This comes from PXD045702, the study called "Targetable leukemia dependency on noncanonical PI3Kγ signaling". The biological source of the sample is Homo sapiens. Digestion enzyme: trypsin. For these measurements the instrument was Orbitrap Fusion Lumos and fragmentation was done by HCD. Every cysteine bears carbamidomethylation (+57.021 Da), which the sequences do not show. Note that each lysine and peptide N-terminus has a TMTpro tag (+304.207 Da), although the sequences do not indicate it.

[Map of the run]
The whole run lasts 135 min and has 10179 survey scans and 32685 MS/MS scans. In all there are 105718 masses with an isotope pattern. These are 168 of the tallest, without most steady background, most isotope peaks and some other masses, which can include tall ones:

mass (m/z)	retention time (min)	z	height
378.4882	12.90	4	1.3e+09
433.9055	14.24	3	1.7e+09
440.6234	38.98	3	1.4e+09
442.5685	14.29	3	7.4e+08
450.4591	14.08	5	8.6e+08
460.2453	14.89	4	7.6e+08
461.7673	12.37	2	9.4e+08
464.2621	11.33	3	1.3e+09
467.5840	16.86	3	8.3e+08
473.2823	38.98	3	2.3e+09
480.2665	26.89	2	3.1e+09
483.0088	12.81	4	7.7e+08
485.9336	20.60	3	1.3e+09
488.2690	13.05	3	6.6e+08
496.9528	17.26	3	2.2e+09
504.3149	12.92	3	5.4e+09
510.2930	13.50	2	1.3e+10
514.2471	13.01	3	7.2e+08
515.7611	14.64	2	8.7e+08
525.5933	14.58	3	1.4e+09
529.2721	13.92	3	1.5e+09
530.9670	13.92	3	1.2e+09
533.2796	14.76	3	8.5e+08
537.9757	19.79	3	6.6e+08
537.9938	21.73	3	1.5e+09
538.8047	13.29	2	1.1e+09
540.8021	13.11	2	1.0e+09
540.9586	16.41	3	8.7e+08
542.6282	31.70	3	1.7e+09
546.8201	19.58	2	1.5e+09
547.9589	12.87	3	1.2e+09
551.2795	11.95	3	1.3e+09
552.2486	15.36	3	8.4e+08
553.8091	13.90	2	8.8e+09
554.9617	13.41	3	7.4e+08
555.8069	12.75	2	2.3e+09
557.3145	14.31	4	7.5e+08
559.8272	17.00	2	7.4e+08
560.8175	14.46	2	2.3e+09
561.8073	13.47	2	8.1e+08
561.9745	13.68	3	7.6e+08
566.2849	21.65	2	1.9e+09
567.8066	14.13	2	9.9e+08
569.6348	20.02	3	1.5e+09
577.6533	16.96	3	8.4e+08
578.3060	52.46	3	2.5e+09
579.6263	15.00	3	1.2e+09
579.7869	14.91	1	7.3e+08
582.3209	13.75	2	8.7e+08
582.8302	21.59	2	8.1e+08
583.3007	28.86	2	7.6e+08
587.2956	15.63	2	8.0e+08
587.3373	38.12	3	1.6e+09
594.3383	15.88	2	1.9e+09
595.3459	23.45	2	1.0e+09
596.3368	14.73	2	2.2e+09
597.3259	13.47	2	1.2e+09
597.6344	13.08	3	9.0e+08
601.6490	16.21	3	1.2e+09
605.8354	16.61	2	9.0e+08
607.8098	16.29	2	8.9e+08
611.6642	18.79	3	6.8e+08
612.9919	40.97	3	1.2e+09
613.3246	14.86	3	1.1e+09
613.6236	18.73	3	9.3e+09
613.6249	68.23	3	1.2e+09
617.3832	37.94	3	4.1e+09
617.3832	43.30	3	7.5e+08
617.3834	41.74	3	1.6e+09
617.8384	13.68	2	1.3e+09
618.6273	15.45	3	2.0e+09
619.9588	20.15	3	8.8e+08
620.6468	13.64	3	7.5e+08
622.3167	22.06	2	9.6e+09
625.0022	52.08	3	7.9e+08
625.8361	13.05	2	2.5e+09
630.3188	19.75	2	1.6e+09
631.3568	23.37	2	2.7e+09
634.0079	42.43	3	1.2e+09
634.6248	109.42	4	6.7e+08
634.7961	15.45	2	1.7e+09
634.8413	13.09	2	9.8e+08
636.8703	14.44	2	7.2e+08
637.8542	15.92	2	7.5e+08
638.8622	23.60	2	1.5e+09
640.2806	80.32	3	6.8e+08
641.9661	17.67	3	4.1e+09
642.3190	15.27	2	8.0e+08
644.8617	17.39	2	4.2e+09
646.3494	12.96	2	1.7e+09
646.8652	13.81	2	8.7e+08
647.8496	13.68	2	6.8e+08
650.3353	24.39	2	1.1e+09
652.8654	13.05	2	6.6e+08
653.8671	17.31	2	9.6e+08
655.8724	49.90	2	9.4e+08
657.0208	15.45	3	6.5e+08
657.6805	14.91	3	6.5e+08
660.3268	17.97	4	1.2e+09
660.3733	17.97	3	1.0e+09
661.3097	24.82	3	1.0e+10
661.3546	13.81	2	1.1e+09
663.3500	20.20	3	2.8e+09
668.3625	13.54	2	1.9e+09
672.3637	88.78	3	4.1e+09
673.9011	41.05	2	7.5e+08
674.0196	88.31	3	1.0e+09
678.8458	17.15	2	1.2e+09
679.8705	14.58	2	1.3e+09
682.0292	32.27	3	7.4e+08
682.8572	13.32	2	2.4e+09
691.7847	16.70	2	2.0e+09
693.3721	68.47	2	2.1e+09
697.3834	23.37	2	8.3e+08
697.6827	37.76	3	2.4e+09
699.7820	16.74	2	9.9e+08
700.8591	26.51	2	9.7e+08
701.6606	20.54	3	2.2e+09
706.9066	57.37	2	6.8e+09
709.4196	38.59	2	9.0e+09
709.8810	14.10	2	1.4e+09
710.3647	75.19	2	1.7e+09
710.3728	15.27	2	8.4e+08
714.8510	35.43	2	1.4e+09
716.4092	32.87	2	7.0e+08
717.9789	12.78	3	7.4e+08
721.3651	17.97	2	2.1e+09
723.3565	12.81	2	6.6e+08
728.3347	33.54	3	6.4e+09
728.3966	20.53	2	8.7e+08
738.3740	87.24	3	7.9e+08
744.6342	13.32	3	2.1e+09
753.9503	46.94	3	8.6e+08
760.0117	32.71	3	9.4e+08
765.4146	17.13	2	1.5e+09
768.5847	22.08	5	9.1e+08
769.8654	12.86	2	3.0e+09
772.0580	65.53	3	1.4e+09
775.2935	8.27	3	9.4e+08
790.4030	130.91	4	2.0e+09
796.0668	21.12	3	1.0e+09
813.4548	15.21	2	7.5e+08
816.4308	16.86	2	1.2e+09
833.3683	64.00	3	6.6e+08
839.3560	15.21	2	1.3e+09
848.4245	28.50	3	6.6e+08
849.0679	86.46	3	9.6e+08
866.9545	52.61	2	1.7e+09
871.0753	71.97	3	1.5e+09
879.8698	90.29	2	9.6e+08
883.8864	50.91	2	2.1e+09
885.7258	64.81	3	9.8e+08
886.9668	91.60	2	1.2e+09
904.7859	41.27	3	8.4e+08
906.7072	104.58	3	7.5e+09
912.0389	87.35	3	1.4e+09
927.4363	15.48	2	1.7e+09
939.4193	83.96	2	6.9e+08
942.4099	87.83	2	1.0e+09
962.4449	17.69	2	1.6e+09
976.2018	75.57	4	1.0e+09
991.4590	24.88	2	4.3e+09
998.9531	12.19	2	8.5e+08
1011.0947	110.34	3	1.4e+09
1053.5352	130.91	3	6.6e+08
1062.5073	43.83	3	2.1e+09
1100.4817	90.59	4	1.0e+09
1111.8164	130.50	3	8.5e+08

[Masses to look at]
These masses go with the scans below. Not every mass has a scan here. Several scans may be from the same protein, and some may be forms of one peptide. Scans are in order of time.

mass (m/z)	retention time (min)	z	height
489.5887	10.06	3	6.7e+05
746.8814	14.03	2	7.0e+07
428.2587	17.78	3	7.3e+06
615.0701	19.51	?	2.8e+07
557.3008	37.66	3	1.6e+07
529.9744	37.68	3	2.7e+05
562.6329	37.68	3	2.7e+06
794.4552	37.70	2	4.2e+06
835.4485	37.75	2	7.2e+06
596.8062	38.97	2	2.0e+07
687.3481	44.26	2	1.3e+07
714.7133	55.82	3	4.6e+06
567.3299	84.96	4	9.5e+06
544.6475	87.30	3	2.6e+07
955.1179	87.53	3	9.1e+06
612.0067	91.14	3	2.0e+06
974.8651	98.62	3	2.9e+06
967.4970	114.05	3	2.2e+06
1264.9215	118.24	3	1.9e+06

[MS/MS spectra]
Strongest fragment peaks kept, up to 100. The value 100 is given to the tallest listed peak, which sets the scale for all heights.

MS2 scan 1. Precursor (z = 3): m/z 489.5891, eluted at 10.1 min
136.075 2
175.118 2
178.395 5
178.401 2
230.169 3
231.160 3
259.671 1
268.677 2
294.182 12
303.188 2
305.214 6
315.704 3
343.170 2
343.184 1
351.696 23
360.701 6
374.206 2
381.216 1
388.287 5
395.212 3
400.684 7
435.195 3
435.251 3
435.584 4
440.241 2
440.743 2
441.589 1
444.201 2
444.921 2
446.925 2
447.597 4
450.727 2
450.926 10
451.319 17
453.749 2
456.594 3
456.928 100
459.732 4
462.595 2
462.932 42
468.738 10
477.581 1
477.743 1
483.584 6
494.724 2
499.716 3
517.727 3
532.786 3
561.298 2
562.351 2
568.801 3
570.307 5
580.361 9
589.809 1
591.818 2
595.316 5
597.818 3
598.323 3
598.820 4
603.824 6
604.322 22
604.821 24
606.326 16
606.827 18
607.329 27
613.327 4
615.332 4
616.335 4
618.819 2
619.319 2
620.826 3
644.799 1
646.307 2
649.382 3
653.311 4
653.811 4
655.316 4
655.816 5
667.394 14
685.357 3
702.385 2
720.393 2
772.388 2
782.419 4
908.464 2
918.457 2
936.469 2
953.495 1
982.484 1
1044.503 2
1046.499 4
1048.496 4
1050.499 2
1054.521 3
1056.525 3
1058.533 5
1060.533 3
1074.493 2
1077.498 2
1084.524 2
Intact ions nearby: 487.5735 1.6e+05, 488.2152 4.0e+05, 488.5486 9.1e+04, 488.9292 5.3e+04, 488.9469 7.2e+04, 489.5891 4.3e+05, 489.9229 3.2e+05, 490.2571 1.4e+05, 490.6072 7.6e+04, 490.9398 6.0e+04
Annotation: y1 +K 451.319, y2 +E 580.361, y3 +S 667.394, y4 +D 782.419, b1^2 +R 231.160, b2^2 +G 259.671, b3^2 +S[Phospho] 343.170, b4^2 +D 400.684, b5^2 +S 444.201, y2-18 562.351, y3-18 649.382, y6-98 908.464, b3-98^2 294.182, b4-98 702.385, b4-98^2 351.696, b5-98^2 395.212, b5-18^2 435.195, b6-98 918.457, b6-98^2 459.732, b6-18^2 499.716, precursor-98^3 456.928, precursor-18^3 483.584, tag ion 305.214
Candidate: RGS[Phospho]DSEK [0.99]
Protein: Arf-GAP with GTPase, ANK repeat and PH domain-containing protein 2 (AGAP2, Q99490) (or a close relative)

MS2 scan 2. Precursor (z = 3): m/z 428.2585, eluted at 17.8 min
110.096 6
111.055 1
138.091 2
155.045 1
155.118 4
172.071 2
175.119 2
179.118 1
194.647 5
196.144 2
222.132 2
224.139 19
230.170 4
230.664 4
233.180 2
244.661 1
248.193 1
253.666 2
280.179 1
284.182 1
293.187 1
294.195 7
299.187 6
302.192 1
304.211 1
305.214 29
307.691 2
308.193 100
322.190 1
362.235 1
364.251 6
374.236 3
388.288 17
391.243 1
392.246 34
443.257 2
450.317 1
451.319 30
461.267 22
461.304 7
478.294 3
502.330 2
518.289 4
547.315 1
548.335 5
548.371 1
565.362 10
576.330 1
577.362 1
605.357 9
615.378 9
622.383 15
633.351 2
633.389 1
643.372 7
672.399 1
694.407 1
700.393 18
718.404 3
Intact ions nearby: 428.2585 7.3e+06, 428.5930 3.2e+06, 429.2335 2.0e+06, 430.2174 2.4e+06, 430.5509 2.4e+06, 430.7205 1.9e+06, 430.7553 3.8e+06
Annotation: no assignments
Candidate: not identified

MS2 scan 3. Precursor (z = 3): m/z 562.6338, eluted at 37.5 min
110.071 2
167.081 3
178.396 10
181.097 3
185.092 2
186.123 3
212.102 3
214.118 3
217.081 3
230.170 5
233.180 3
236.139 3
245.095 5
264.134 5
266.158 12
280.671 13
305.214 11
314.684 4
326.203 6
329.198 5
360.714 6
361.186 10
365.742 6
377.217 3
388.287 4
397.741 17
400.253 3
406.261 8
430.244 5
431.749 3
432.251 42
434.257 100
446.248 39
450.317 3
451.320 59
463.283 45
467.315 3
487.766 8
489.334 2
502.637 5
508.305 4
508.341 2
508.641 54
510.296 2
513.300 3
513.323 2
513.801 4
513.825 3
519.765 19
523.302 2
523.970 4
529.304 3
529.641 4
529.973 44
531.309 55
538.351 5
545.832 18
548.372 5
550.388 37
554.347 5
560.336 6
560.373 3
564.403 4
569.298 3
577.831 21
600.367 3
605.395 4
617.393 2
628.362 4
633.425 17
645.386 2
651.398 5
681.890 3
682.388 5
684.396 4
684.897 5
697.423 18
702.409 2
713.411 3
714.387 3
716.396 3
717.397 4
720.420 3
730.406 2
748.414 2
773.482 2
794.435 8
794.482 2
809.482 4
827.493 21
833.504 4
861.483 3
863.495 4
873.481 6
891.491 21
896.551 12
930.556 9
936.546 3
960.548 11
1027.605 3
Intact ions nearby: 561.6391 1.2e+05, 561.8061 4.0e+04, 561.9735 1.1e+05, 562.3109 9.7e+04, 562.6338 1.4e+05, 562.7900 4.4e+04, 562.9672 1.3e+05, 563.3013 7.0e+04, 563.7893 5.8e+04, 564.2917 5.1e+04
Annotation: y1 +K 451.320, y2 +V 550.388, y3 +M[Oxidation] 697.423, y4 +P 794.482, y4^2 397.741, b1 +E 434.257, b2 +P 531.309, b3 +P 628.362, y3-64 633.425, y4-64^2 365.742, y5-98 863.495, y5-98^2 432.251, y6-98 960.548, y7-98^2 529.304, y8-98^2 577.831, b2-18 513.300, b5-98 794.435, b6-98 891.491, a1 406.261, a3 600.367, precursor-98^3 529.973, internal PM[Oxidation] 245.095, tag ion 305.214
Candidate: EPPPS[Phospho]PM[Oxidation]VK [0.99]
Protein: Arf-GAP with GTPase, ANK repeat and PH domain-containing protein 2 (AGAP2, Q99490)

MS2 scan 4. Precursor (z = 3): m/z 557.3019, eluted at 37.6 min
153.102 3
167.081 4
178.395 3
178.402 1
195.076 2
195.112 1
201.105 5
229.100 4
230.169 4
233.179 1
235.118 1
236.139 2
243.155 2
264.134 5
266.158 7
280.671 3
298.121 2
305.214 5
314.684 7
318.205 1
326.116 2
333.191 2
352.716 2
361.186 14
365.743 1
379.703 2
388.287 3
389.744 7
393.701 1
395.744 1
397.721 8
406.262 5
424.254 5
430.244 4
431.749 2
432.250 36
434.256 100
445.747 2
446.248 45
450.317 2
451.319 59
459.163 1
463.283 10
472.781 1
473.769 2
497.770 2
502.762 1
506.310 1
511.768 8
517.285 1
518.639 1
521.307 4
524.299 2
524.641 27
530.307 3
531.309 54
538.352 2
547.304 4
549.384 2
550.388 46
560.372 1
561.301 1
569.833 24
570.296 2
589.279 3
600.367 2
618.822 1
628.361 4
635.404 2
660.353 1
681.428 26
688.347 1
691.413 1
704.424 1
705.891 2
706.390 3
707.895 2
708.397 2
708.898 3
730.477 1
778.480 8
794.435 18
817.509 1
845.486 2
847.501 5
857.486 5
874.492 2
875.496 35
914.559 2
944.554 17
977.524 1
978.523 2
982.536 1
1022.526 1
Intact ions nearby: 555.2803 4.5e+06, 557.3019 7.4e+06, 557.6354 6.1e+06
Relative to scan 3, this peptide measures about 16.00 Da lighter. The peaks in common include scan 3's b1, b2, b3, y1 and y2. Shifted by that mass, divided by the ion's charge: scan 3's y3 to 681.428, y4 to 778.480, y4^2 to 389.744.
Annotation: y1 +K 451.319, y2 +V 550.388, y3 +M 681.428, y4 +P 778.480, y4^2 389.744, y7^2 +PPS[Phospho] 570.296, y8^2 +P 618.822, b1 +E 434.256, b2 +P 531.309, b3 +P 628.361, y5-98 847.501, y5-98^2 424.254, y6-98 944.554, y6-98^2 472.781, y7-98^2 521.307, y8-98^2 569.833, b5-98 794.435, b7-98 1022.526, a1 406.262, a3 600.367, precursor-98^3 524.641, internal PP 195.112, internal PM-28 201.105, internal PM 229.100, internal PPPS[Phospho] 459.163, tag ion 305.214
Candidate: EPPPS[Phospho]PMVK [0.99]
Protein: Arf-GAP with GTPase, ANK repeat and PH domain-containing protein 2 (AGAP2, Q99490)

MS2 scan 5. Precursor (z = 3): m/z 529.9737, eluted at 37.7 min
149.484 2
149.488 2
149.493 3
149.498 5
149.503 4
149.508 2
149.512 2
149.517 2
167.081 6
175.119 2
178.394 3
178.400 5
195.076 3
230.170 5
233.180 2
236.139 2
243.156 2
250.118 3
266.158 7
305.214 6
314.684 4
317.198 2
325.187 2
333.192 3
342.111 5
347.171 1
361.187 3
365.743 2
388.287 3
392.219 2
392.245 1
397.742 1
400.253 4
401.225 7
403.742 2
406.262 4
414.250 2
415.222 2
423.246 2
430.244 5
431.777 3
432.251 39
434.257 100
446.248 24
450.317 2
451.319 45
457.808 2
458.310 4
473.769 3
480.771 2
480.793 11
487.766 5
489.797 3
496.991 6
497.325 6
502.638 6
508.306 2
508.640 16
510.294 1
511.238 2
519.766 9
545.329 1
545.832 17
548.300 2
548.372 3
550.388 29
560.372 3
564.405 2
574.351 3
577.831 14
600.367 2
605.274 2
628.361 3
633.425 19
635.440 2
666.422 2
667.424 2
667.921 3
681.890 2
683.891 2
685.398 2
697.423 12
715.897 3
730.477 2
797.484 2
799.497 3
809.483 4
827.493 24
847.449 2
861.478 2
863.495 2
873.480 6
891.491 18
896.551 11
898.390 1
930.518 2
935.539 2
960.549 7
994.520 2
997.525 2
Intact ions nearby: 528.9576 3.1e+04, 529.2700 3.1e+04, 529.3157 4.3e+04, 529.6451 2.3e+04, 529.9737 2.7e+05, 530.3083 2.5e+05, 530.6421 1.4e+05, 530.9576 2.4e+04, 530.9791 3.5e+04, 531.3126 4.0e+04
Against scan 3, this peptide measures about 97.98 Da lighter. Recurring here: scan 3's b1, b3, y1, y2, y3 and y4^2.
Annotation: y1 +K 451.319, y2 +V 550.388, y3 +M[Oxidation] 697.423, y4^2 +P 397.742, y5 +S[Dehydrated] 863.495, y5^2 432.251, y6 +P 960.549, y8^2 +PP 577.831, b1 +E 434.257, b3 +PP 628.361, b6 +PS[Dehydrated]P 891.491, y3-64 633.425, y4-64 730.477, y4-64^2 365.743, y5-64 799.497, y5-64^2 400.253, y5-18^2 423.246, y6-64 896.551, y8-64^2 545.832, b6-18 873.480, a1 406.262, a3 600.367, precursor-64^3 508.640, internal PS[Dehydrated] 167.081, internal PPPS[Dehydrated] 361.187, internal PPPS[Dehydrated]PM[Oxidation] 605.274, tag ion 305.214
Candidate: EPPPS[Dehydrated]PM[Oxidation]VK [0.90]
Protein: Arf-GAP with GTPase, ANK repeat and PH domain-containing protein 2 (AGAP2, Q99490)

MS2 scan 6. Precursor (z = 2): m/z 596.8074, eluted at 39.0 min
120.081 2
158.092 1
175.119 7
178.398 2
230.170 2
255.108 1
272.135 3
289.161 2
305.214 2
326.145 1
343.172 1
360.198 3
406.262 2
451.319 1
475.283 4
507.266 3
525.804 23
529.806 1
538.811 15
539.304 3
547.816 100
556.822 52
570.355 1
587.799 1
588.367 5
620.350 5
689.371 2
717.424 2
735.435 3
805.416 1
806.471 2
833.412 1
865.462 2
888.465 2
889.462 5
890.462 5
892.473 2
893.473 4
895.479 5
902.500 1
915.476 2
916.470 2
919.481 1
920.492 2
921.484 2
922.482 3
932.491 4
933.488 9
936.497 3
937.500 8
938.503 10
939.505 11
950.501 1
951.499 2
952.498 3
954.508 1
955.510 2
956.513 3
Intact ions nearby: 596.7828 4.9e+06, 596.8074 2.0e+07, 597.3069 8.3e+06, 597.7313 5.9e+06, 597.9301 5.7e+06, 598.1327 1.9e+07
Annotation: y1 +R 175.119, y2 +N 289.161, y3 +A 360.198, y4 +F 507.266, y5 +L 620.350, b1 +T 406.262, b4 +S[Phospho]LF 833.412, y1-17 158.092, y2-17 272.135, y3-17 343.172, y6-98 689.371, b2-98 475.283, b3-98 588.367, b4-98 735.435, b5-98 806.471, a4 805.416, precursor-98^2 547.816, precursor-18^2 587.799, immonium F 120.081, tag ion 305.214
Candidate: TS[Phospho]LFANR [0.99]
Protein: Arf-GAP with GTPase, ANK repeat and PH domain-containing protein 2 (AGAP2, Q99490)

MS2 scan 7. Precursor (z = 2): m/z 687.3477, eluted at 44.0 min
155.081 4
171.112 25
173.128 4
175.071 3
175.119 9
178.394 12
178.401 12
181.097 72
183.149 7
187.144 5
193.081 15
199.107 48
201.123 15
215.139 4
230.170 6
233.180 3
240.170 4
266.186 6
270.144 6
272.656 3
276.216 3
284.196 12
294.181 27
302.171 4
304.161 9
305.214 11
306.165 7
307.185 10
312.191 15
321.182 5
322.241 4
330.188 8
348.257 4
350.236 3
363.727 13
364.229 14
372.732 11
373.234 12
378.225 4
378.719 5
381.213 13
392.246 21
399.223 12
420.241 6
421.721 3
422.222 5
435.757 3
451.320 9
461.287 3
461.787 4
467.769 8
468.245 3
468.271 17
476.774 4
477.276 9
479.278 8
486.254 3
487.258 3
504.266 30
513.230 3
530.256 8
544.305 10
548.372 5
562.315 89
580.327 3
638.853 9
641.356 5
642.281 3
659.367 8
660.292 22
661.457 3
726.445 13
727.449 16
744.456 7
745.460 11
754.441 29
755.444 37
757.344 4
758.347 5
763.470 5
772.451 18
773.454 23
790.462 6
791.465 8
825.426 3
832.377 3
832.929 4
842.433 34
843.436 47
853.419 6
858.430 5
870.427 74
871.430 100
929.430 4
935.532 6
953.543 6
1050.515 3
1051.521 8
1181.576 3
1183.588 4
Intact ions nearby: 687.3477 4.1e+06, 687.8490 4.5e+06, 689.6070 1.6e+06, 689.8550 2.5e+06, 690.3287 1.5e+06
Annotation: no assignments
Candidate: not identified

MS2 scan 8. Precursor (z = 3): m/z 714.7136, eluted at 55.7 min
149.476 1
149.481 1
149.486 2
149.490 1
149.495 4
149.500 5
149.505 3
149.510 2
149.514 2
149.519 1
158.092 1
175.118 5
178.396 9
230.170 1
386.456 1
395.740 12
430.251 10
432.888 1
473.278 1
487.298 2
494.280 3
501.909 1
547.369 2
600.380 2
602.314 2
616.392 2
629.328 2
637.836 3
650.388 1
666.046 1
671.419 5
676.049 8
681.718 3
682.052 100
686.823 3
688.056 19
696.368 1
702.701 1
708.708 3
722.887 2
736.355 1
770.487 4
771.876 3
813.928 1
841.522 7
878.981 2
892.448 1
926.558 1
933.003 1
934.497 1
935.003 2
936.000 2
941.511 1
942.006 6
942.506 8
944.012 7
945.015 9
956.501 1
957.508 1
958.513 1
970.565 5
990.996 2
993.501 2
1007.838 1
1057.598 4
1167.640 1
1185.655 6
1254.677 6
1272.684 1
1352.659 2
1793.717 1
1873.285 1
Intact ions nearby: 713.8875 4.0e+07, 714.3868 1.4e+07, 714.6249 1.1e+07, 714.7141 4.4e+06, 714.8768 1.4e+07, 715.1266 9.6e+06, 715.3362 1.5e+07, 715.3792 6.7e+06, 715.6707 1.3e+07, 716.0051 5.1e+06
Annotation: y1 +R 175.118, y4 +QAI 487.298, y5 +I 600.380, y6 +A 671.419, y7 +V 770.487, y8 +A 841.522, y9 +E 970.565, y10 +S 1057.598, y11 +Q 1185.655, y12 +S[Phospho] 1352.659, b4^2 395.740, b9^2 686.823, b10^2 +V 736.355, b11^2 +A 771.876, b13^2 +IQ 892.448, y1-17 158.092, y11-18 1167.640, y12-98 1254.677, y15-98^2 813.928, b5-98^2 430.251, b6-98^2 494.280, b8-98^2 602.314, b9-98^2 637.836, b11-98^2 722.887, b14-98^2 878.981, precursor-98^3 682.052, precursor-18^3 708.708
Candidate: LRTDS[Phospho]QSEAVAIQAIR [0.99]
Protein: Arf-GAP with GTPase, ANK repeat and PH domain-containing protein 2 (AGAP2, Q99490)

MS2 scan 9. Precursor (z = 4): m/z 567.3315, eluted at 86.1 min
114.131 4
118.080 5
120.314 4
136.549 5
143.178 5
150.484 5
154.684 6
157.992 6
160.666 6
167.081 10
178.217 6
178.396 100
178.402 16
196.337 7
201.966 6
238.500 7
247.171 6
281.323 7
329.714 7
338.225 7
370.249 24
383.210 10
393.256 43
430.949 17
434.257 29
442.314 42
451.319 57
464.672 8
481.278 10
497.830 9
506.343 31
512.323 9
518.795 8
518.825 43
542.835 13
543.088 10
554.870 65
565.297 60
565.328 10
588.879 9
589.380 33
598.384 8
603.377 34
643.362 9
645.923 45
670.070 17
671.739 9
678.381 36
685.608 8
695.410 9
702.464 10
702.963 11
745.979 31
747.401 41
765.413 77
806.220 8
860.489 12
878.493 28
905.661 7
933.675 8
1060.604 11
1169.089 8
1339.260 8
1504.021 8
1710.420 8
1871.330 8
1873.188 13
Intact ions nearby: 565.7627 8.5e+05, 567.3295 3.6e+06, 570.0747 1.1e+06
Annotation: y1 +K 451.319, y2^2 +K 442.314, y3^2 +Q 506.343, y4^2 +P 554.870, y4^3 370.249, b1 +E 434.257, b2 +M 565.297, b3 +I 678.381, b4 +S 765.413, b5 +L 878.493, y3-17^2 497.830, y5-98^2 589.380, y6-98^2 645.923, y7-98^2 702.464, y8-98^2 745.979, b4-18 747.401, b5-18 860.489, b7-98 1060.604, precursor-98^4 542.835, precursor-98^4 13C 543.088, y7-98^2 13C 702.963
Candidate: EMISLLS[Phospho]PQKK [0.99]
Protein: Afadin- and alpha-actinin-binding protein (SSX2IP, Q9Y2D8)

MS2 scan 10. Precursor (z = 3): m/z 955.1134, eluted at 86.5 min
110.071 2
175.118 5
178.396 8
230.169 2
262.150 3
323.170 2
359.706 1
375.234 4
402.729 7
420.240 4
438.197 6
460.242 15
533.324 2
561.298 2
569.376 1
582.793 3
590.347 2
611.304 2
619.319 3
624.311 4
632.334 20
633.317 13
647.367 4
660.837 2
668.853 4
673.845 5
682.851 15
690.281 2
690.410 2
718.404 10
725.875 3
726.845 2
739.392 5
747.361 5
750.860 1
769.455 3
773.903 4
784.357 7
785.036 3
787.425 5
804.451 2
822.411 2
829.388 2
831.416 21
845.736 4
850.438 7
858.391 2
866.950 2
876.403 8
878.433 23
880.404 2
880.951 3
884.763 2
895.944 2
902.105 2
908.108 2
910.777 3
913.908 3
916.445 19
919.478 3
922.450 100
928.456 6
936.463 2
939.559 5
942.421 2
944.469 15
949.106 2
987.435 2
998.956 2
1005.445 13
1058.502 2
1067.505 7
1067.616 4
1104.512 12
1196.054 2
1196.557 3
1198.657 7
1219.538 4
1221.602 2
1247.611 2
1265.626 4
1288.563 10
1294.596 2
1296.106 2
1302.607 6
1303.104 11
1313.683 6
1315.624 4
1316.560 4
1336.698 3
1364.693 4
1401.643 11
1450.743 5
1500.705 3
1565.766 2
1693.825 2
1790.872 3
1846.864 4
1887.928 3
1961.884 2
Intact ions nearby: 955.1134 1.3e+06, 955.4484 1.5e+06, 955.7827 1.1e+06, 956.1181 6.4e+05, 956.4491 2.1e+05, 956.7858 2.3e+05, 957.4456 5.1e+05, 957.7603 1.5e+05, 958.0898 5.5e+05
Annotation: y1 +R 175.118, y2 +S 262.150, y3 +L 375.234, y5 +GE 561.298, y6 +A 632.334, y7 +D 747.361, y8 +E 876.403, y9 +E 1005.445, y10 +V 1104.512, y11 +D 1219.538, b4 804.451, b4^2 402.729, b5 +D 919.478, b5^2 460.242, b8^2 +STG 582.793, b9 +T 1265.626, b9^2 633.317, b10 +V 1364.693, b10^2 682.851, b11^2 +I 739.392, b13^2 +S[Phospho]D 880.404, y8-18 858.391, y9-18 987.435, y12-98 1288.563, y13-98 1401.643, y14-98 1500.705, y14-98^2 750.860, y18-98 1846.864, y19-98 1961.884, b4-17 787.425, b9-18 1247.611, b9-18^2 624.311, b10-18^2 673.845, b12-98^2 773.903, b13-98^2 831.416, b14-98^2 880.951, b17-98^2 1067.505, b20-98^2 1196.054, b22-98^2 1296.106, a10 1336.698, precursor-98^3 922.450, precursor-18^3 949.106, b20-98^2 13C 1196.557
Candidate: ERVDDSTGTVIS[Phospho]DVEEDAGELSR [0.99]
Protein: Afadin- and alpha-actinin-binding protein (SSX2IP, Q9Y2D8)

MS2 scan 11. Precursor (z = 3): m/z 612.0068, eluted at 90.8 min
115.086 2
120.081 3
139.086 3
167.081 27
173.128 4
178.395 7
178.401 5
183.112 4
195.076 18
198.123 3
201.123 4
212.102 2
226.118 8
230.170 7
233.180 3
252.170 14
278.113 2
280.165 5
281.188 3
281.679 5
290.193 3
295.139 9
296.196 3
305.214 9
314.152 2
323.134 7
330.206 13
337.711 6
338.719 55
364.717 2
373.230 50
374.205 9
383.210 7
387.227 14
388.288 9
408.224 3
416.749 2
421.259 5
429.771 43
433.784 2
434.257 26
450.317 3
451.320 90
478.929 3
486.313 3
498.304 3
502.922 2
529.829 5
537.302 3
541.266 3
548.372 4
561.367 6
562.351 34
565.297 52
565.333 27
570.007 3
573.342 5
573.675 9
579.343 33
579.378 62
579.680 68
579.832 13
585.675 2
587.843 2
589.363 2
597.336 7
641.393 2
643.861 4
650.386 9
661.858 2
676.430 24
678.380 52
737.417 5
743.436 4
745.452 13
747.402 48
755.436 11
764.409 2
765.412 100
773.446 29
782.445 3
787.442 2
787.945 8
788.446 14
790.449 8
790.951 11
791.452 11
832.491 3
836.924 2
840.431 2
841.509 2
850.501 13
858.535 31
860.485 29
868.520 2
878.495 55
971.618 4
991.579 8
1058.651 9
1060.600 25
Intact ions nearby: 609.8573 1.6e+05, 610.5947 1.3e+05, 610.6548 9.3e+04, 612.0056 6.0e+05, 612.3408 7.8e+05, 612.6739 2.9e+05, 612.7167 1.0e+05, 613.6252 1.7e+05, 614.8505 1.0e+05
Compared with scan 9, this peptide measures about 432.30 Da lighter. Recurring here: that scan's b1, b2, b3, b4, b5 and y1. Shifted by that mass, divided by the ion's charge: that scan's y3^2 to 290.193 (y2^2 here), y4^2 to 338.719 (y3^2 here).
Annotation: y1 +K 451.320, y2 +Q 579.378, y2^2 290.193, y3 +P 676.430, y3^2 338.719, b1 +E 434.257, b2 +M 565.297, b3 +I 678.380, b4 +S 765.412, b5 +L 878.495, b6 +L 991.579, y2-18 561.367, y2-17 562.351, y2-17^2 281.679, y3-17^2 330.206, y4-98 745.452, y4-98^2 373.230, y5-98 858.535, y5-98^2 429.771, y6-98 971.618, y6-98^2 486.313, y7-98 1058.651, y7-98^2 529.829, b4-18 747.402, b5-18 860.485, b7-98 1060.600, a2 537.302, a3 650.386, a4 737.417, a5 850.501, precursor-98^3 579.343, internal IS-28 173.128, internal IS-18 183.112, internal PQ-28 198.123, internal IS 201.123, internal PQ 226.118, tag ion 305.214, precursor-98^3 13C 579.680
Candidate: EMISLLS[Phospho]PQK [0.99]
Protein: Afadin- and alpha-actinin-binding protein (SSX2IP, Q9Y2D8)

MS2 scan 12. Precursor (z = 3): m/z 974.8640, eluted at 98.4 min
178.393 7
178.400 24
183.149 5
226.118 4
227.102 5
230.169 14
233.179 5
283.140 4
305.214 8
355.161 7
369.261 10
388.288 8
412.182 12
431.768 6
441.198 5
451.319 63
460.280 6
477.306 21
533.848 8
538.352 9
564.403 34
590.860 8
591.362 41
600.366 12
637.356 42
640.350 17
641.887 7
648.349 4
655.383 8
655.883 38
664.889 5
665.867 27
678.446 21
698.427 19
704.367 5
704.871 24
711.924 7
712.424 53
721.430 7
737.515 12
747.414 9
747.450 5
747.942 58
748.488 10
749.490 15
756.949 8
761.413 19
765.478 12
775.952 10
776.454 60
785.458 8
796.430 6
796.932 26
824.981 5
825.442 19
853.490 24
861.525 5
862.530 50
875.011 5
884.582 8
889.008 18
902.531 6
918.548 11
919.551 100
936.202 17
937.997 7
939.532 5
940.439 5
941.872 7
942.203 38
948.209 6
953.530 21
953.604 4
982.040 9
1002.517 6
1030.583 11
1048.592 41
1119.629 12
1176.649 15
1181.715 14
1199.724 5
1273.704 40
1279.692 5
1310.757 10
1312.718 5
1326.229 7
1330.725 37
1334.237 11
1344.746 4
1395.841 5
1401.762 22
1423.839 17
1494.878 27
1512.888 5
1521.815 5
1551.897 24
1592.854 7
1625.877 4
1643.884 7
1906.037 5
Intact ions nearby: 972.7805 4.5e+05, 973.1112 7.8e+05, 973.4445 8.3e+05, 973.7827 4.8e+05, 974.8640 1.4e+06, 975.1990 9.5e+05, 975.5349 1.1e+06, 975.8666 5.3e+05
Annotation: y1 +K 451.319, y2 +L 564.403, y3 +N 678.446, y4 +S 765.478, y5 +P 862.530, y5^2 431.768, y6 +G 919.551, y6^2 460.280, y7 +E 1048.592, y8 +A 1119.629, y9 +G 1176.649, y10 +P 1273.704, y10^2 637.356, y11 +G 1330.725, y11^2 665.867, y12 +A 1401.762, y14 +EL 1643.884, b1 +K 737.515, b1^2 369.261, b2 +F 884.582, b5 +S[Phospho]LD 1279.692, b5^2 640.350, b6^2 +E 704.871, b7 +L 1521.815, b7^2 761.413, b8 +A 1592.854, b8^2 796.932, b9^2 +G 825.442, b12^2 +PGA 937.997, b13^2 +E 1002.517, y6-17 902.531, y7-18 1030.583, y11-18 1312.718, y14-18 1625.877, b3-98 953.604, b3-98^2 477.306, b4-98^2 533.848, b5-98 1181.715, b5-98^2 591.362, b6-98 1310.757, b6-98^2 655.883, b7-98 1423.839, b7-98^2 712.424, b8-98 1494.878, b8-98^2 747.942, b9-98 1551.897, b9-98^2 776.454, b10-98^2 824.981, b11-98^2 853.490, b12-98^2 889.008, b13-98 1906.037, b13-98^2 953.530, b14-98^2 982.040, precursor-98^3 942.203, internal AGP 226.118, internal AGPG 283.140, internal PGAE 355.161, internal PGAEG 412.182, tag ion 305.214
Candidate: KFS[Phospho]LDELAGPGAEGPSNLK [0.99]
Protein: E3 ubiquitin-protein ligase RNF8 (RNF8, O76064)

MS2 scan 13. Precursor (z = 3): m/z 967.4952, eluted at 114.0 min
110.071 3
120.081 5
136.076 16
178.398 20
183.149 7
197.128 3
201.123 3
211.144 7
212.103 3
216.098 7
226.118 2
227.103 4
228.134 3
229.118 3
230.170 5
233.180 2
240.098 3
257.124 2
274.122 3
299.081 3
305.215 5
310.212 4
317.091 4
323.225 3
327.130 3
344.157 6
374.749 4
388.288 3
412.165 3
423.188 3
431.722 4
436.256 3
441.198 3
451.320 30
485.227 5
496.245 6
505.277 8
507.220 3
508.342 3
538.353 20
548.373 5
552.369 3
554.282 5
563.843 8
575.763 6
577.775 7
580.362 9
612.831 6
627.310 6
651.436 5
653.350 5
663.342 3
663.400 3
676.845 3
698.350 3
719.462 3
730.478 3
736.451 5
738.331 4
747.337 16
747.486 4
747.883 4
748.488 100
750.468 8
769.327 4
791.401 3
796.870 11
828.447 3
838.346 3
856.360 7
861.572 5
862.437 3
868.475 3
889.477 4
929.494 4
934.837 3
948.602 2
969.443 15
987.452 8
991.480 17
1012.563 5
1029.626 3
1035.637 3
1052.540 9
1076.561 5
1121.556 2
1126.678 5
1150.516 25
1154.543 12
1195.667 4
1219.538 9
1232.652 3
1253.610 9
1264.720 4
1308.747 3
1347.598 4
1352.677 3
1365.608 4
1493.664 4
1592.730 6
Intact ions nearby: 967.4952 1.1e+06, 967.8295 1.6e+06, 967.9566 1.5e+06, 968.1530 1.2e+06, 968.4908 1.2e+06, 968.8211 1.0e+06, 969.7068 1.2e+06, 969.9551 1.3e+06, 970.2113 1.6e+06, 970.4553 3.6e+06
Annotation: y1 +K 451.320, y2 +S 538.353, y3 +L 651.436, y4 +P 748.488, y4^2 374.749, y5 +I 861.572, y6 +S 948.602, y7 +S 1035.637, y8 +C 1195.667, y9 +L 1308.747, b1 +M 436.256, b6 987.452, b7 +Y 1150.516, b9 +SQ 1365.608, b10 +Q 1493.664, b11 +V 1592.730, y4-18 730.478, b2-98 505.277, b4-18 769.327, b5-18 856.360, b6-98 889.477, b6-18 969.443, b7-98 1052.540, b8-18 1219.538, b9-18 1347.598, precursor-98^3 934.837, internal IP-28 183.149, internal SL 201.123, internal IP 211.144, internal SQ 216.098, internal QV 228.134, internal QQ 257.124, internal LC 274.122, internal SQQ 344.157, internal YSQQ 507.220, immonium Y 136.076, tag ion 305.215
Candidate: MS[Phospho]PSSLYSQQVLCSSIPLSK [0.95]
Protein: Afadin- and alpha-actinin-binding protein (SSX2IP, Q9Y2D8)

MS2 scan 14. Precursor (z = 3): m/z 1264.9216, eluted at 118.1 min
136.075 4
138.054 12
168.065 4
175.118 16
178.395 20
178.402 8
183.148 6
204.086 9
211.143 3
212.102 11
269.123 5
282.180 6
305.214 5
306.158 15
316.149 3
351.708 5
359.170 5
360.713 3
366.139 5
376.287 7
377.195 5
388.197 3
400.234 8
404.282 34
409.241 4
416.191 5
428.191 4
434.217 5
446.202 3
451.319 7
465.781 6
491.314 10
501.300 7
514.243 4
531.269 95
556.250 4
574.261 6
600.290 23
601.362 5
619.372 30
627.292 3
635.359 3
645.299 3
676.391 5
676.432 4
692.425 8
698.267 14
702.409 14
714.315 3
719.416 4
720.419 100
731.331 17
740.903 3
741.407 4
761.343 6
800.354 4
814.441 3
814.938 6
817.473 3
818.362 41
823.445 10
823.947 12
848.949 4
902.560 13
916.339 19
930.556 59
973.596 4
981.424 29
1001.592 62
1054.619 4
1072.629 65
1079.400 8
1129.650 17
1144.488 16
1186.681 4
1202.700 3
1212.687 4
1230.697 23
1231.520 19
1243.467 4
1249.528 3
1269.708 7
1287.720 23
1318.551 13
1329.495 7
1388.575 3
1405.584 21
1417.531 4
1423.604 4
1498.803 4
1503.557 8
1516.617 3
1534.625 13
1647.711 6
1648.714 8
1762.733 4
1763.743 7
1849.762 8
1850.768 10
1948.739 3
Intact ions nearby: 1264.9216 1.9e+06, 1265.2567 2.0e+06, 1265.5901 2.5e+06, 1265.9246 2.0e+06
Annotation: y1 +R 175.118, y2 +M 306.158, y3 +A 377.195, y4 +G 434.217, y5 +P 531.269, y6 +S[Phospho] 698.267, y8 +SM 916.339, y9 +Y 1079.400, y11 +SY 1329.495, y13 +SS 1503.557, b1 +V 404.282, b2 +S 491.314, b3 +Q 619.372, b4 +T 720.419, b5 +P 817.473, b6 +I 930.556, b7 +A 1001.592, b8 +A 1072.629, b9 +G 1129.650, b10 +T 1230.697, b11 +G 1287.720, b13 +PN 1498.803, y5-17 514.243, y6-98 600.290, y7-98 731.331, y8-98 818.362, y9-98 981.424, y10-98 1144.488, y11-98 1231.520, y12-98 1318.551, y13-98 1405.584, y14-98 1534.625, y15-98 1647.711, y16-98 1762.733, y17-98 1849.762, b3-18 601.362, b4-18 702.409, b8-18 1054.619, b10-18 1212.687, b11-18 1269.708, a1 376.287, a4 692.425, a6 902.560, a7 973.596, a10 1202.700, internal PI-28 183.148, internal PI 211.143, internal PN 212.102, internal GPN 269.123, internal PIA 282.180, internal LSD 316.149, internal PNF 359.170, internal GPNF 416.191, internal PNFS 446.202, immonium Y 136.075, tag ion 305.214, y15-98 13C 1648.714, y16-98 13C 1763.743, y17-98 13C 1850.768
Candidate: VSQTPIAAGTGPNFSLSDLESSSYYSMS[Phospho]PGAMR [0.99]
Protein: Nuclear factor 1 A-type (NFIA, Q12857)

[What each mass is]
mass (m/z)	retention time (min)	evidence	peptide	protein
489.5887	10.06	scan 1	RGS[Phospho]DSEK	AGAP2 (or a close relative)
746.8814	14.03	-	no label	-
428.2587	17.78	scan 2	no label	-
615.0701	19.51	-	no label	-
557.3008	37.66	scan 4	EPPPS[Phospho]PMVK	AGAP2
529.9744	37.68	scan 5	EPPPS[Dehydrated]PM[Oxidation]VK	AGAP2
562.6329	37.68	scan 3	EPPPS[Phospho]PM[Oxidation]VK	AGAP2
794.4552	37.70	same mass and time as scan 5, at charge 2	EPPPS[Dehydrated]PM[Oxidation]VK	AGAP2
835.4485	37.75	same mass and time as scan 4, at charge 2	EPPPS[Phospho]PMVK	AGAP2
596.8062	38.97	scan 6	TS[Phospho]LFANR	AGAP2
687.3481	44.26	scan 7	no label	-
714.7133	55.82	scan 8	LRTDS[Phospho]QSEAVAIQAIR	AGAP2
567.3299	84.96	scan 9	EMISLLS[Phospho]PQKK	SSX2IP
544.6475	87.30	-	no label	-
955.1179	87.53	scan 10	ERVDDSTGTVIS[Phospho]DVEEDAGELSR	SSX2IP
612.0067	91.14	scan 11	EMISLLS[Phospho]PQK	SSX2IP
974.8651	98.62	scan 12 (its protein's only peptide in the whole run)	KFS[Phospho]LDELAGPGAEGPSNLK	RNF8 (rests on one peptide)
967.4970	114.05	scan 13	MS[Phospho]PSSLYSQQVLCSSIPLSK	SSX2IP
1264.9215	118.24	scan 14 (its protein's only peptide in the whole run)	VSQTPIAAGTGPNFSLSDLESSSYYSMS[Phospho]PGAMR	NFIA (rests on one peptide)

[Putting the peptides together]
- Scans 1, 3, 4, 5, 6 and 8: 4 peptides of Arf-GAP with GTPase, ANK repeat and PH domain-containing protein 2 (AGAP2, Q99490). These scans cover residues 647-660, 823-831 and 923-938 of its 1192 residues. 1 of the peptides could also come from a close relative.
- Scans 9, 10, 11 and 13: 4 peptides of Afadin- and alpha-actinin-binding protein (SSX2IP, Q9Y2D8). These scans cover residues 28-47, 287-297 and 301-323 of its 614 residues.